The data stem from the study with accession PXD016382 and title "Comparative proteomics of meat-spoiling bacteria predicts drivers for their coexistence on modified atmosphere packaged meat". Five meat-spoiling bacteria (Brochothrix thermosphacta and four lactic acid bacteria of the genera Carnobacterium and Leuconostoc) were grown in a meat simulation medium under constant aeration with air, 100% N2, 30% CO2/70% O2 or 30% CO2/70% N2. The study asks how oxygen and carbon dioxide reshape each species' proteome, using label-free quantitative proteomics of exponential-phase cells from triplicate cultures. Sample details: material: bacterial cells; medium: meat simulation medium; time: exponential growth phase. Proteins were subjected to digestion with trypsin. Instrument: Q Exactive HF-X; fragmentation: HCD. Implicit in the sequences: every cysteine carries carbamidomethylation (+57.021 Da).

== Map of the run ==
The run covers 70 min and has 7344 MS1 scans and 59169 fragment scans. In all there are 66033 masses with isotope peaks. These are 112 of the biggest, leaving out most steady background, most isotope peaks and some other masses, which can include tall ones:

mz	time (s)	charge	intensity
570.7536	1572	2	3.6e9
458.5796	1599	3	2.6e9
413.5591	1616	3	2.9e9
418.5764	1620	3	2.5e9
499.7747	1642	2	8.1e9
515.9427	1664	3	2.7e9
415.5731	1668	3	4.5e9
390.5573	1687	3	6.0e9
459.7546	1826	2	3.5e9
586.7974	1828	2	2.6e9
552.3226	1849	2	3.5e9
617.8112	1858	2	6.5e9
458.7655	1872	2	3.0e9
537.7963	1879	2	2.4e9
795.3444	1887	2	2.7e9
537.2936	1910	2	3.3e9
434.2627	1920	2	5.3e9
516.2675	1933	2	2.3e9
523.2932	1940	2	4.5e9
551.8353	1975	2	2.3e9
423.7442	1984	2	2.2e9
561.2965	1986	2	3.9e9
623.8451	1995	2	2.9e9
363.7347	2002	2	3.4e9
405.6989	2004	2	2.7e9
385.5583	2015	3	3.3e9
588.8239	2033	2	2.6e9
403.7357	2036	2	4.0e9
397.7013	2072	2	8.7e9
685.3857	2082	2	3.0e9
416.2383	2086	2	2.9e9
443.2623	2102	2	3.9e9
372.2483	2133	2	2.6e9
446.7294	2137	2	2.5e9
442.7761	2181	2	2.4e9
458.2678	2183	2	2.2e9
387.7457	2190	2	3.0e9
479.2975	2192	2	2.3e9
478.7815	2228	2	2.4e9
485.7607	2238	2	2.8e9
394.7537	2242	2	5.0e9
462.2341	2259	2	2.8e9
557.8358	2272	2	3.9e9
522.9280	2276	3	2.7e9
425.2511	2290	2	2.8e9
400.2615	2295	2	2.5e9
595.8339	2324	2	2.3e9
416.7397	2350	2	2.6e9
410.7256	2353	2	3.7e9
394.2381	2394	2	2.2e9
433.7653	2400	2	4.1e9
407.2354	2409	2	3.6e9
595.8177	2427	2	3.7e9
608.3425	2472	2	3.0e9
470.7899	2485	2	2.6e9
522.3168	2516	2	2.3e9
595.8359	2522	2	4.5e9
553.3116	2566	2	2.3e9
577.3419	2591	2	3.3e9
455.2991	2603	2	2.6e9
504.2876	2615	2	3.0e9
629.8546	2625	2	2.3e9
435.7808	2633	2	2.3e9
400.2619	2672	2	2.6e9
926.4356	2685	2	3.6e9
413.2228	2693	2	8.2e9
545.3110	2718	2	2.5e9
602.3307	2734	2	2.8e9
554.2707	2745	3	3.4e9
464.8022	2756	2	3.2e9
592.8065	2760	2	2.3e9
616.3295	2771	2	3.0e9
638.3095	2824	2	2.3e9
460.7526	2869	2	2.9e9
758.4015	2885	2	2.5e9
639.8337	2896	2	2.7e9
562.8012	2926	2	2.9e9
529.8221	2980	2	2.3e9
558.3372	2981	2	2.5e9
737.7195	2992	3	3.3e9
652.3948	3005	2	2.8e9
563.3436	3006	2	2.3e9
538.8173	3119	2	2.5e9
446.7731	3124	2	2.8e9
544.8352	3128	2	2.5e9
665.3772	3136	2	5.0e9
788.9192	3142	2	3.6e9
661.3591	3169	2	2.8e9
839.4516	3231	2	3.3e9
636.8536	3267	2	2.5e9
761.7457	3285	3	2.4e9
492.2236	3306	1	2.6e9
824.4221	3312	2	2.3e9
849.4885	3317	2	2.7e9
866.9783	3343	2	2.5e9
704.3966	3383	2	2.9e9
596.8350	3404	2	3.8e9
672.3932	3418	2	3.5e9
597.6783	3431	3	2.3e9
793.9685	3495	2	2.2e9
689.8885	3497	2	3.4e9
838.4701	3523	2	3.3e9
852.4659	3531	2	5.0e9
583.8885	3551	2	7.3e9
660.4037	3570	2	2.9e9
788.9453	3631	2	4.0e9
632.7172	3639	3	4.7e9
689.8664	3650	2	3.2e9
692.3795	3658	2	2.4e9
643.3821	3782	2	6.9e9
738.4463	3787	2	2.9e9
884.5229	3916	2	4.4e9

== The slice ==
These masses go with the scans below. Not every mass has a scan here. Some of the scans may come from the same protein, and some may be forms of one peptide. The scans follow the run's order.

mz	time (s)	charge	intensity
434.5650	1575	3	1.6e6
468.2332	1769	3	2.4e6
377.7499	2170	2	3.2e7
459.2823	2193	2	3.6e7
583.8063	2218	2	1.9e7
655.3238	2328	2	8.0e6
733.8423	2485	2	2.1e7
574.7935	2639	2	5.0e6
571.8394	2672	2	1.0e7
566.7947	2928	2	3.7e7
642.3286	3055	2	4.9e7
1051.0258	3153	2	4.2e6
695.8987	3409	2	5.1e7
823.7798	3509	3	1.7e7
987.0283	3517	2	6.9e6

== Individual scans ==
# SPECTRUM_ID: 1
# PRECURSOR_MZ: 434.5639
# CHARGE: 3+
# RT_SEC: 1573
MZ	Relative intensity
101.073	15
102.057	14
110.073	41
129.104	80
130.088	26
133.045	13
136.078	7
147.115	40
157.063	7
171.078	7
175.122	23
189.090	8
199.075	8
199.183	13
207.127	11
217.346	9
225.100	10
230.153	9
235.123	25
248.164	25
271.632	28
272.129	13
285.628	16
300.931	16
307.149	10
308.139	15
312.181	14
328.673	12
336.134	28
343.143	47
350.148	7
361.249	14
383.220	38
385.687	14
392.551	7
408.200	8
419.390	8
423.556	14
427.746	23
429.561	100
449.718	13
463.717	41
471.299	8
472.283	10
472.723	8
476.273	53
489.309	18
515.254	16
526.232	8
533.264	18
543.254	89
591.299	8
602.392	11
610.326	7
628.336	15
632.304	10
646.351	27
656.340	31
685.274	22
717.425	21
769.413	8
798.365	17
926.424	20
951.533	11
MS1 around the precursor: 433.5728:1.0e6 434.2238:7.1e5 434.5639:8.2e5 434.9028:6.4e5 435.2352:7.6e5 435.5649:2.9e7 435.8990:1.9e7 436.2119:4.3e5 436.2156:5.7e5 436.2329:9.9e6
Peptide call: SDKTTIICAHR
Confidence: near certain, 99%
From: Efflux ABC transporter (ATP-binding protein) (bmrC, A0A2X0QUT4)
Fragment ions: 175.122 = y1 +R; 312.181 = y2 +H; 383.220 = y3 +A; 543.254 = y4 +C; 272.129 = y4^2+; 656.340 = y5 +I; 328.673 = y5^2+; 533.264 = b5; 646.351 = b6 +I; 526.232 = y4-17; 515.254 = b5-18; 628.336 = b6-18; 110.073 = Imm-H; 133.045 = Imm-C(cam)

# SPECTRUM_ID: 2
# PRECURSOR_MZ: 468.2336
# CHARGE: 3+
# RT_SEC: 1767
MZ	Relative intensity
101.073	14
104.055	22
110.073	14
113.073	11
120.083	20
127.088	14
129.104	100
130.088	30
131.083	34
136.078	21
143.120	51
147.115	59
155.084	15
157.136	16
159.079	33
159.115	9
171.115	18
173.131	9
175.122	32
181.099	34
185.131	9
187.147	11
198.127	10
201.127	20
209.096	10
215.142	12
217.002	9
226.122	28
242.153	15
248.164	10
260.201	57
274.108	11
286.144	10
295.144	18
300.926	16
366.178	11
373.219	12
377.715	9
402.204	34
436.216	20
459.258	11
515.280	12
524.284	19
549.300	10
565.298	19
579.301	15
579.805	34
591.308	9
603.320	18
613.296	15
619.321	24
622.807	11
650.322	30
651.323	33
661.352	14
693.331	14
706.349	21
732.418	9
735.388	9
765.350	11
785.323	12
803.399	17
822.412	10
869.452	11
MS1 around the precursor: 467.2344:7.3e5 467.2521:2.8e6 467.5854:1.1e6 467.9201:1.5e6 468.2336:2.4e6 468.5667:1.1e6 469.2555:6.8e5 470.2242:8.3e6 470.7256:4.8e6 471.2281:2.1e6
Peptide call: TGDLM[+15.9949]AHATNDLK
Confidence: near certain, 99%
From: Efflux ABC transporter (ATP-binding protein) (bmrC, A0A2X0QUT4)
Fragment ions: 147.115 = y1 +K; 260.201 = y2 +L; 661.352 = y6; 869.452 = y8 +AH; 565.298 = y10^2+ +LM[+15.9949]; 622.807 = y11^2+ +D; 651.323 = y12^2+ +G; 159.079 = b2 +TG; 274.108 = b3 +D; 129.104 = y1-18; 130.088 = y1-17; 619.321 = y12-64^2+; 131.083 = a2; 286.144 = internal GDL; 104.055 = Imm-M; 110.073 = Imm-H

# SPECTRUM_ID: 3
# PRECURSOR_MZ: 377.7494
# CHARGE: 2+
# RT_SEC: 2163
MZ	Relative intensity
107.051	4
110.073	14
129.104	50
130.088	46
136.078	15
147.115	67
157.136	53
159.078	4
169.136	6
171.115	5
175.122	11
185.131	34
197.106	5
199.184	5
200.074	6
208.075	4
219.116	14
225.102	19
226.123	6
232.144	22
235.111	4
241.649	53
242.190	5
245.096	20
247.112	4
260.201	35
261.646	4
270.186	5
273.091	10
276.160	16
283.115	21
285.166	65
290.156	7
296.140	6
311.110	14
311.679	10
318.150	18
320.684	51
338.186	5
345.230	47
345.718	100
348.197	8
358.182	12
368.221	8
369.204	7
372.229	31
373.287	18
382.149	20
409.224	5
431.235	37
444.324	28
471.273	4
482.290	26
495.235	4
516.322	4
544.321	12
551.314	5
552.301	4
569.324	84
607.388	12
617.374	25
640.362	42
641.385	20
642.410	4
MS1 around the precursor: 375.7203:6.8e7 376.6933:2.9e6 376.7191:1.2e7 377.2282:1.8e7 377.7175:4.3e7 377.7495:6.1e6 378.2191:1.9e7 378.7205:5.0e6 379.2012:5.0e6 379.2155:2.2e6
Peptide call: unassigned

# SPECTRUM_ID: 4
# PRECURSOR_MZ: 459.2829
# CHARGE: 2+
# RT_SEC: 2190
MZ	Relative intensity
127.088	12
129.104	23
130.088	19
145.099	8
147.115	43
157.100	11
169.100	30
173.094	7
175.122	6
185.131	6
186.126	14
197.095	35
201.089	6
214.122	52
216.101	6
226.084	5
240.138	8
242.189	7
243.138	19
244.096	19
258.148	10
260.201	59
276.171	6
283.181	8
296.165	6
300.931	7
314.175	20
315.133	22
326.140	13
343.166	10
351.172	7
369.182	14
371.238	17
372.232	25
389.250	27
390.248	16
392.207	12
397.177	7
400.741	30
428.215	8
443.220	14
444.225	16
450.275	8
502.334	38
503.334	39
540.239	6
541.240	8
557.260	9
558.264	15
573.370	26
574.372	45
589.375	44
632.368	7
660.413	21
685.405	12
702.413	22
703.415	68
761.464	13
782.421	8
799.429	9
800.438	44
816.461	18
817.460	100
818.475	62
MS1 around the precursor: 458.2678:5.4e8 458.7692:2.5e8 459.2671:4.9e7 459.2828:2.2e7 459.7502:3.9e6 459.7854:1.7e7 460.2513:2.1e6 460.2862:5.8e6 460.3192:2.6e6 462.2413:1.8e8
Peptide call: VGTASLITR
Confidence: near certain, 99%
From: ABC transporter ATP-binding protein (CNY62_03795, A0A1D2LNX3)
Fragment ions: 175.122 = y1 +R; 276.171 = y2 +T; 589.375 = y5 +SLI; 660.413 = y6 +A; 761.464 = y7 +T; 157.100 = b2 +VG; 258.148 = b3 +T; 372.232 = y3-17; 400.741 = y8-18^2+; 240.138 = b3-18; 129.104 = a2; 450.275 = prec-18^2+
Likely also present: VNEALEIK [z=2] - 147.115 = y1; 214.122 = b2; 260.201 = y2; 343.166 = b3; 502.334 = y4; 573.370 = y5; 702.413 = y6; 816.461 = y7

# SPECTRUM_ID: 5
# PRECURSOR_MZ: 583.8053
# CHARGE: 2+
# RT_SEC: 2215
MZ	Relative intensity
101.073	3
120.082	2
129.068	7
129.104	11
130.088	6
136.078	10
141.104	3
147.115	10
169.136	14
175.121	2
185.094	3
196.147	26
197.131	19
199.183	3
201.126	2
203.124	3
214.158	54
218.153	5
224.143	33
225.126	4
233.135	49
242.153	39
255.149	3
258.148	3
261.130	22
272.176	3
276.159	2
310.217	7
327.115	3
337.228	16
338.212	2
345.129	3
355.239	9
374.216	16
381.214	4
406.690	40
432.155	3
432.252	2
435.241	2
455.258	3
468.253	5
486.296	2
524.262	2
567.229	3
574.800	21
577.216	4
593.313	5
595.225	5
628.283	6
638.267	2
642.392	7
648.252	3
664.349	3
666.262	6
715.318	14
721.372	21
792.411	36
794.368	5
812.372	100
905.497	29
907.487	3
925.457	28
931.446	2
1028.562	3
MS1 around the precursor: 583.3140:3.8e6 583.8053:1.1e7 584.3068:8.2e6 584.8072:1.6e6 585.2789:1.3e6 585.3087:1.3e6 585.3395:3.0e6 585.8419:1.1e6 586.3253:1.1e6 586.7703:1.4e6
Peptide call: QIIPSCSYAK
Confidence: near certain, 99%
From: GNAT family N-acetyltransferase (BTBSAS_120059, A0A1D2JQN5)
Fragment ions: 147.115 = y1 +K; 218.153 = y2 +A; 381.214 = y3 +Y; 468.253 = y4 +S; 628.283 = y5 +C; 715.318 = y6 +S; 812.372 = y7 +P; 406.690 = y7^2+; 925.457 = y8 +I; 242.153 = b2 +QI; 355.239 = b3 +I; 129.104 = y1-18; 130.088 = y1-17; 201.126 = y2-17; 794.368 = y7-18; 224.143 = b2-18; 225.126 = b2-17; 337.228 = b3-18; 338.212 = b3-17; 931.446 = b8-18; 101.073 = a1; 214.158 = a2; 574.800 = prec-18^2+; 185.094 = internal PS; 327.115 = internal PSC-18; 345.129 = internal PSC; 595.225 = internal PSCSY; 666.262 = internal PSCSYA; 136.078 = Imm-Y
Likely also present: M[+15.9949]IIAGASAYPR [z=2] - 175.121 = y1; 261.130 = b2; 272.176 = y2; 374.216 = b3; 435.241 = y3; 593.313 = y5; 664.349 = y6; 721.372 = y7; 792.411 = y8; 905.497 = y9

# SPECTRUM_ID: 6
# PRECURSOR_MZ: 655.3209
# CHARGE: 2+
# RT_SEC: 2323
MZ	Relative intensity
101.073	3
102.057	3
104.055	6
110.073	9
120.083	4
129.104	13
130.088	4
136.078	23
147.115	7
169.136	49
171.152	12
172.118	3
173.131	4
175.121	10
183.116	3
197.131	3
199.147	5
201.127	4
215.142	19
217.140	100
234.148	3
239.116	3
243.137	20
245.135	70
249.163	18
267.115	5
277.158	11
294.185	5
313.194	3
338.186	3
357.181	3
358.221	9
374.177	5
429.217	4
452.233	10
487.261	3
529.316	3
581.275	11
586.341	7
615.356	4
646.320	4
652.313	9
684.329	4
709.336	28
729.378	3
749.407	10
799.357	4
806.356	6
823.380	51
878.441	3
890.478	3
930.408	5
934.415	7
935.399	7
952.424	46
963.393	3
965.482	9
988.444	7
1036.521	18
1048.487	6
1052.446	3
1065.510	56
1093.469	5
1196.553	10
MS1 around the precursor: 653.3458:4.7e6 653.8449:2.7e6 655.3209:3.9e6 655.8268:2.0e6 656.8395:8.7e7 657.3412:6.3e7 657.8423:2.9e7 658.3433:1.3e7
Peptide call: IMLENGAENYR
Confidence: near certain, 99%
From: Threonine/serine exporter-like N-terminal domain-containing protein (BTBSAS_10229, A0A2X0PWQ6)
Fragment ions: 175.121 = y1 +R; 338.186 = y2 +Y; 452.233 = y3 +N; 581.275 = y4 +E; 652.313 = y5 +A; 709.336 = y6 +G; 823.380 = y7 +N; 952.424 = y8 +E; 1065.510 = y9 +L; 1196.553 = y10 +M; 245.135 = b2 +IM; 358.221 = b3 +L; 487.261 = b4 +E; 806.356 = y7-17; 934.415 = y8-18; 935.399 = y8-17; 1048.487 = y9-17; 217.140 = a2; 646.320 = prec-18^2+; 215.142 = internal LE-28; 243.137 = internal LE; 357.181 = internal LEN; 374.177 = internal MLE; 102.057 = Imm-E; 104.055 = Imm-M; 136.078 = Imm-Y

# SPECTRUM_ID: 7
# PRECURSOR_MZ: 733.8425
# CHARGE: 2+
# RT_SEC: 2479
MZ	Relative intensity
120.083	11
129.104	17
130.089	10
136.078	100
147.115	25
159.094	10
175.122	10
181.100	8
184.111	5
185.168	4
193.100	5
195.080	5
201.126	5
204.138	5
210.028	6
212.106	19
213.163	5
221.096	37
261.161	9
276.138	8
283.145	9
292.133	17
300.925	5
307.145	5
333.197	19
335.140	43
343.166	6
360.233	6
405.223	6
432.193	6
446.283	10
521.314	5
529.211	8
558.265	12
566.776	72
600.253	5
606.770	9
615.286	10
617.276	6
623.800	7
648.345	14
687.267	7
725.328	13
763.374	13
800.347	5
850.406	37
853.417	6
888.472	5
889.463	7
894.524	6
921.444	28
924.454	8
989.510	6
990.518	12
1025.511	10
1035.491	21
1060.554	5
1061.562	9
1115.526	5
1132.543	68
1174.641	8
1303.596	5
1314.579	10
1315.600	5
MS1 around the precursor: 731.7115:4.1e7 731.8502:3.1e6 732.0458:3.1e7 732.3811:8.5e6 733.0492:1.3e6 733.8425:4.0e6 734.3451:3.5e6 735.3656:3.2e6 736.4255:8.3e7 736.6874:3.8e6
Peptide call: YGNPNASDSDLWK
Confidence: near certain, 99%
From: ABC transporter ATP-binding protein (CNY62_03795, A0A1D2LNX3)
Fragment ions: 147.115 = y1 +K; 333.197 = y2 +W; 446.283 = y3 +L; 648.345 = y5 +SD; 763.374 = y6 +D; 850.406 = y7 +S; 921.444 = y8 +A; 1035.491 = y9 +N; 1132.543 = y10 +P; 566.776 = y10^2+; 623.800 = y11^2+ +N; 221.096 = b2 +YG; 335.140 = b3 +N; 432.193 = b4 +P; 617.276 = b6 +NA; 129.104 = y1-18; 130.089 = y1-17; 1115.526 = y10-17; 558.265 = y10-17^2+; 615.286 = y11-17^2+; 529.211 = b5-17; 600.253 = b6-17; 193.100 = a2; 307.145 = a3; 725.328 = prec-17^2+; 184.111 = internal NP-28; 212.106 = internal NP; 283.145 = internal PNA; 136.078 = Imm-Y; 159.094 = Imm-W

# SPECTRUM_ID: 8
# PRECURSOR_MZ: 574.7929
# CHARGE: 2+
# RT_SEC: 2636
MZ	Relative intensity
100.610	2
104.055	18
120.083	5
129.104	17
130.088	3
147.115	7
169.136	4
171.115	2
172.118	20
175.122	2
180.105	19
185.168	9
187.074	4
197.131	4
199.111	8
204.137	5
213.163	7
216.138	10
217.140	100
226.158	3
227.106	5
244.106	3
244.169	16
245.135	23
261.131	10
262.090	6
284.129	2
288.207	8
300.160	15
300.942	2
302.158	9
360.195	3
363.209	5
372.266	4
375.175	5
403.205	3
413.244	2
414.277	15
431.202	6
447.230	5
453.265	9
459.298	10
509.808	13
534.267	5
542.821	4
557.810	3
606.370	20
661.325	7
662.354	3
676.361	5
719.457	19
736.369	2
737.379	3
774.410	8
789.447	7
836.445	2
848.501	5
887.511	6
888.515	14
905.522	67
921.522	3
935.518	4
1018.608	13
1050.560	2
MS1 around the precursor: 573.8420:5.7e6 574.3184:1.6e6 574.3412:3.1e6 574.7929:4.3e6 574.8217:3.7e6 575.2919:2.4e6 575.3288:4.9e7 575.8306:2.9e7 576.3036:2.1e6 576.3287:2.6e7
Peptide call: M[+15.9949]NLIEEDLR
Confidence: very likely, 90%
From: GNAT family N-acetyltransferase (BTBSAS_120059, A0A1D2JQN5)
Fragment ions: 175.122 = y1 +R; 288.207 = y2 +L; 661.325 = y5 +EED; 774.410 = y6 +I; 262.090 = b2 +M[+15.9949]N; 375.175 = b3 +L; 104.055 = Imm-M
Likely also present: MLGELFSKPK [z=2] - 147.115 = y1; 244.169 = y2; 245.135 = b2; 302.158 = b3; 372.266 = y3; 431.202 = b4; 459.298 = y4; 606.370 = y5; 719.457 = y6; 848.501 = y7; 905.522 = y8; 1018.608 = y9

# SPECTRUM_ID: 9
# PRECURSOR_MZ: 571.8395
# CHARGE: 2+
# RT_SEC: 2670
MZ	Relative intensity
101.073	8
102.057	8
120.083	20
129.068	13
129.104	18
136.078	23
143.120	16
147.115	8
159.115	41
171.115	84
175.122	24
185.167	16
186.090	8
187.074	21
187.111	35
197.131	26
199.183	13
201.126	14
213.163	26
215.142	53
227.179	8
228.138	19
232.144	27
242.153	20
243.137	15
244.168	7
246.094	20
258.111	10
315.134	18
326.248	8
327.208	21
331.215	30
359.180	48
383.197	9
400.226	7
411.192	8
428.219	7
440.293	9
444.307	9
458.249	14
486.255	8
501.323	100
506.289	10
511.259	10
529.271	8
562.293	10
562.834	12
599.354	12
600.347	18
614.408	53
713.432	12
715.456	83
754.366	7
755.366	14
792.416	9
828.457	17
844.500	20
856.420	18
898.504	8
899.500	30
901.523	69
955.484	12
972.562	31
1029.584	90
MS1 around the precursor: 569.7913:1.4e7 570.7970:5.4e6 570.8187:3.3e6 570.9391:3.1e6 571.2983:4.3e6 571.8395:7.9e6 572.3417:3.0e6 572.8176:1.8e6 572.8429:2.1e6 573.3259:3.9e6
Peptide call: IGAGETLGIVGR
Confidence: near certain, 99%
From: Efflux ABC transporter (ATP-binding protein) (bmrC, A0A2X0QUT4)
Fragment ions: 175.122 = y1 +R; 232.144 = y2 +G; 331.215 = y3 +V; 501.323 = y5 +GI; 614.408 = y6 +L; 715.456 = y7 +T; 844.500 = y8 +E; 901.523 = y9 +G; 972.562 = y10 +A; 1029.584 = y11 +G; 171.115 = b2 +IG; 242.153 = b3 +A; 428.219 = b5 +GE; 529.271 = b6 +T; 506.289 = y11-18^2+; 511.259 = b6-18; 143.120 = a2; 400.226 = a5; 562.834 = prec-18^2+; 101.073 = internal GA-28; 129.068 = internal GA; 185.167 = internal IV-28; 186.090 = internal GAG; 187.074 = internal GE; 197.131 = internal TL-18; 213.163 = internal IV; 215.142 = internal TL; 258.111 = internal AGE; 315.134 = internal GAGE; 327.208 = internal GIVG; 102.057 = Imm-E

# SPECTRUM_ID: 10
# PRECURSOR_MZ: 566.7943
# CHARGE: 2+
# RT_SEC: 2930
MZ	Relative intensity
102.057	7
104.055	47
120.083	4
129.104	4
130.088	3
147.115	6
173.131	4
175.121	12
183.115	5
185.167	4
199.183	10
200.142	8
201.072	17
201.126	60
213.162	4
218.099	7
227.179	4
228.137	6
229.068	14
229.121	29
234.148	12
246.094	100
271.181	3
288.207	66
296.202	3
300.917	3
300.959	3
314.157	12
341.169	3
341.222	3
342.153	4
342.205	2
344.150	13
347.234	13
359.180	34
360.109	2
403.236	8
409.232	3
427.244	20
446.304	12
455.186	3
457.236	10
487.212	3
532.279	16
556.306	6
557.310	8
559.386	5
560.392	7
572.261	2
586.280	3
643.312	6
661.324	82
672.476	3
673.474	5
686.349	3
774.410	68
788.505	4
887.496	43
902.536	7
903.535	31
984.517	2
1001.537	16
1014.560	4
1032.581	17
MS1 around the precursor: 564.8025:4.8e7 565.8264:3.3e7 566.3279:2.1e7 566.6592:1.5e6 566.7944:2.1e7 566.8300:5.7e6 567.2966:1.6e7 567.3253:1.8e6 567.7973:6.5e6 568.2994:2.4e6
Against scan 8, the neutral mass is about 16.00 Da lighter. The peaks in common include scan 8's y1, y2, y5 and y6. Moved by the same mass: scan 8's b2 to 246.094, b3 to 359.180.
Peptide call: MNLIEEDLR
Confidence: near certain, 99%
From: GNAT family N-acetyltransferase (BTBSAS_120059, A0A1D2JQN5)
Fragment ions: 175.121 = y1 +R; 288.207 = y2 +L; 403.236 = y3 +D; 532.279 = y4 +E; 661.324 = y5 +E; 774.410 = y6 +I; 887.496 = y7 +L; 1001.537 = y8 +N; 246.094 = b2 +MN; 359.180 = b3 +L; 271.181 = y2-17; 643.312 = y5-18; 984.517 = y8-17; 229.068 = b2-17; 341.169 = b3-18; 342.153 = b3-17; 218.099 = a2; 199.183 = internal LI-28; 200.142 = internal NL-28; 227.179 = internal LI; 228.137 = internal NL; 341.222 = internal NLI; 487.212 = internal IEED; 102.057 = Imm-E; 104.055 = Imm-M
Likely also present: VEDDLIVLSK [z=2] - 147.115 = y1; 229.121 = b2; 234.148 = y2; 344.150 = b3; 347.234 = y3; 446.304 = y4; 559.386 = y5; 572.261 = b5; 672.476 = y6; 902.536 = y8

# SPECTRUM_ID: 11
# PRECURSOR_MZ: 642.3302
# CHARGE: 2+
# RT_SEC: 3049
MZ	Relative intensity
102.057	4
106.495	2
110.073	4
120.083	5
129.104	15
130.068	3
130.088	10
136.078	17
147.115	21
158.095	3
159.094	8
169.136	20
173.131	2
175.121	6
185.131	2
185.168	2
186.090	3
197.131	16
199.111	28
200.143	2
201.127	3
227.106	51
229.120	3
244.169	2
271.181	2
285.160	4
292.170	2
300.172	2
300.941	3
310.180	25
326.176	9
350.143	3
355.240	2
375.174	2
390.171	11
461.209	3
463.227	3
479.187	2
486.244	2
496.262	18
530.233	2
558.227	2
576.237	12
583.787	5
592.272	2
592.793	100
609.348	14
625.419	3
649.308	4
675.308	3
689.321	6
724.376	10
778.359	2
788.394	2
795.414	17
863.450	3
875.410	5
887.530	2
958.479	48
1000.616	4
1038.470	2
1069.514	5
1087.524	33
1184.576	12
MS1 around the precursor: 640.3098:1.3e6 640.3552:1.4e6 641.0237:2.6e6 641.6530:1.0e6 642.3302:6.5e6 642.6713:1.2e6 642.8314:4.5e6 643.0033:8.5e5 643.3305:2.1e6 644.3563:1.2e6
Peptide call: VPEYADIWYK
Confidence: near certain, 99%
From: GNAT family N-acetyltransferase (BTBSAS_120059, A0A1D2JQN5)
Fragment ions: 147.115 = y1 +K; 310.180 = y2 +Y; 496.262 = y3 +W; 609.348 = y4 +I; 724.376 = y5 +D; 795.414 = y6 +A; 958.479 = y7 +Y; 1087.524 = y8 +E; 1184.576 = y9 +P; 592.793 = y9^2+; 197.131 = b2 +VP; 326.176 = b3 +E; 675.308 = b6 +YAD; 788.394 = b7 +I; 129.104 = y1-18; 130.088 = y1-17; 292.170 = y2-18; 1069.514 = y8-18; 583.787 = y9-18^2+; 169.136 = a2; 199.111 = internal PE-28; 201.127 = internal DI-28; 227.106 = internal PE; 229.120 = internal DI; 300.172 = internal IW; 390.171 = internal PEY; 461.209 = internal PEYA; 463.227 = internal YADI; 479.187 = internal EYAD; 486.244 = internal ADIW; 576.237 = internal PEYAD; 689.321 = internal PEYADI; 102.057 = Imm-E; 136.078 = Imm-Y; 159.094 = Imm-W

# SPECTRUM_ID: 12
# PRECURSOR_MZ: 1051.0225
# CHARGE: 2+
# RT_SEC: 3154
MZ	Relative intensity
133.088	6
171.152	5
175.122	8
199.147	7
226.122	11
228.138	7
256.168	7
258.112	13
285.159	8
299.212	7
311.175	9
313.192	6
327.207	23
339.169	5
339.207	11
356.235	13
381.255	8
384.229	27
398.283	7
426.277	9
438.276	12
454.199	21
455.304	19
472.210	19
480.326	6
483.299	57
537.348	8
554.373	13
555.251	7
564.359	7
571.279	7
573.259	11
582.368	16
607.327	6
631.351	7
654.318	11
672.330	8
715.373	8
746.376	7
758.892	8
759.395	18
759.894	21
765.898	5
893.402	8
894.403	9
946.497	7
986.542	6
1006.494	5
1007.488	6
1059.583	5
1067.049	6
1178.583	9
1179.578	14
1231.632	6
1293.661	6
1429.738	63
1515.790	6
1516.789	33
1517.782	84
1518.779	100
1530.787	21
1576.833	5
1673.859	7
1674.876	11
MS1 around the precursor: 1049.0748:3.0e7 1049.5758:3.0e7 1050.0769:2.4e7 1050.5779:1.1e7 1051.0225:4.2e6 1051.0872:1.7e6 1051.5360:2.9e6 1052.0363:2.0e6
Peptide call: EGAVDVTPTGDITVDVEEVR
Confidence: very likely, 90%
From: Efflux ABC transporter (ATP-binding protein) (bmrC, A0A2X0QUT4)
Fragment ions: 175.122 = y1 +R; 631.351 = y5; 746.376 = y6 +D; 946.497 = y8 +TV; 1059.583 = y9 +I; 1231.632 = y11 +GD; 1429.738 = y13 +PT; 715.373 = y13^2+; 1530.787 = y14 +T; 765.898 = y14^2+; 258.112 = b3 +EGA; 472.210 = b5 +VD; 571.279 = b6 +V; 672.330 = b7 +T; 339.169 = b4-18; 454.199 = b5-18; 654.318 = b7-18; 228.138 = internal GAV

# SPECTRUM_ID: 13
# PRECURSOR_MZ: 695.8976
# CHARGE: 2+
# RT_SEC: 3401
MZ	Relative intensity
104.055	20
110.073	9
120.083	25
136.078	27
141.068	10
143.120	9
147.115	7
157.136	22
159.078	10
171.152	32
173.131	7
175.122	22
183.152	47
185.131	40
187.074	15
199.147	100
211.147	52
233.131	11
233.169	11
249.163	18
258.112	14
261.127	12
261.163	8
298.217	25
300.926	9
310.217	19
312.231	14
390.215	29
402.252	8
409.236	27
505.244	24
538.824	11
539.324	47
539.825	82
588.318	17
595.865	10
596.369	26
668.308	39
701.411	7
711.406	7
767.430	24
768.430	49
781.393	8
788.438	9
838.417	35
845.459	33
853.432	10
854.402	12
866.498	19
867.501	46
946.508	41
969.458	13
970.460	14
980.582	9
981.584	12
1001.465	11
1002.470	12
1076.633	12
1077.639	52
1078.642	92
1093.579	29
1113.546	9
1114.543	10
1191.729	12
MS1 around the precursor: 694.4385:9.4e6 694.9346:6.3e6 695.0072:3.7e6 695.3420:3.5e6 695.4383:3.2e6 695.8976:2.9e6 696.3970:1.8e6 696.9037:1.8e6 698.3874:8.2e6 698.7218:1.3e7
Peptide call: ALLFTGSIADNLR
Confidence: near certain, 99%
From: ABC transporter ATP-binding protein (CNY62_03795, A0A1D2LNX3)
Fragment ions: 175.122 = y1 +R; 402.252 = y3 +NL; 588.318 = y5 +AD; 788.438 = y7 +SI; 845.459 = y8 +G; 946.508 = y9 +T; 1093.579 = y10 +F; 185.131 = b2 +AL; 298.217 = b3 +L; 157.136 = a2; 120.083 = Imm-F

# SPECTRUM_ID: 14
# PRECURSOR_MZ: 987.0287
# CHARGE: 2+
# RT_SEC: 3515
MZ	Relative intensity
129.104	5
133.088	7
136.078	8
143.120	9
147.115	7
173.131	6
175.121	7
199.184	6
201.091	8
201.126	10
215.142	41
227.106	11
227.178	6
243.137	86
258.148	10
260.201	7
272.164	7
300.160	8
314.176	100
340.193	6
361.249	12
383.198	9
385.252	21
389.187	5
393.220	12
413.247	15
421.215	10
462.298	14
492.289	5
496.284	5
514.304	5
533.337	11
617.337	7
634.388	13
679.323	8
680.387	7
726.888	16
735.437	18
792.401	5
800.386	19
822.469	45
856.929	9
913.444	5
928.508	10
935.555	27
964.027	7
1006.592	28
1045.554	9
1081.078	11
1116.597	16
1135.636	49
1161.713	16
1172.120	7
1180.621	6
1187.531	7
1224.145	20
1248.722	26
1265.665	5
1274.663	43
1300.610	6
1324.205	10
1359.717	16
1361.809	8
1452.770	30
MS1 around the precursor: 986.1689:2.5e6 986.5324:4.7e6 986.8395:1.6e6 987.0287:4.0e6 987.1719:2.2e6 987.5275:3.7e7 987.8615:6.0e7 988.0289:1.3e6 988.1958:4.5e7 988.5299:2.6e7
Peptide call: SIGYVPQDQFLFSTTIR with an M+1 precursor
Confidence: toss-up, 50%
From: Efflux ABC transporter (ATP-binding protein) (bmrC, A0A2X0QUT4), if the peptide is right
Fragment ions: 175.121 = y1 +R; 1452.770 = y12; 726.888 = y12^2+; 201.126 = b2 +SI; 258.148 = b3 +G; 421.215 = b4 +Y; 617.337 = b6 +VP; 173.131 = a2; 393.220 = a4; 136.078 = Imm-Y

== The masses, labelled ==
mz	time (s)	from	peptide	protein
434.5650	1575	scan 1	SDKTTIICAHR	bmrC
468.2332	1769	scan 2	TGDLM[+15.9949]AHATNDLK	bmrC
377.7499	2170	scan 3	unknown	-
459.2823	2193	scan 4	VGTASLITR	ABC transporter ATP-binding protein (A0A1D2LNX3)
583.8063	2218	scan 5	QIIPSCSYAK	GNAT family N-acetyltransferase (A0A1D2JQN5)
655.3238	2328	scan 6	IMLENGAENYR	Threonine/serine exporter-like N-terminal domain-containing protein (A0A2X0PWQ6)
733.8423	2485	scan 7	YGNPNASDSDLWK	ABC transporter ATP-binding protein (A0A1D2LNX3)
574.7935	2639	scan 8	M[+15.9949]NLIEEDLR	GNAT family N-acetyltransferase (A0A1D2JQN5)
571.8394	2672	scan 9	IGAGETLGIVGR	bmrC
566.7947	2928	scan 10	MNLIEEDLR	GNAT family N-acetyltransferase (A0A1D2JQN5)
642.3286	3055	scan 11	VPEYADIWYK	GNAT family N-acetyltransferase (A0A1D2JQN5)
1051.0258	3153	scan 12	EGAVDVTPTGDITVDVEEVR	bmrC
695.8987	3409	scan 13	ALLFTGSIADNLR	ABC transporter ATP-binding protein (A0A1D2LNX3)
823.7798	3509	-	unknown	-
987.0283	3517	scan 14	SIGYVPQDQFLFSTTIR with an M+1 precursor (uncertain)	bmrC, if the peptide is right

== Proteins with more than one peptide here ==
- Scans 1, 2, 9 and 12: 4 peptides of Efflux ABC transporter (ATP-binding protein) (bmrC, A0A2X0QUT4). These scans cover residues 113-125, 325-344, 359-370 and 520-530 of its 582 residues. Scan 14 may belong here too.
- Scans 4, 7 and 13: 3 peptides of ABC transporter ATP-binding protein (CNY62_03795, A0A1D2LNX3). These scans cover residues 107-115 and 415-440 of its 574 residues.
- Scans 5, 8, 10 and 11: 3 peptides of GNAT family N-acetyltransferase (BTBSAS_120059, A0A1D2JQN5). These scans cover residues 1-9, 67-76 and 82-91 of its 91 residues.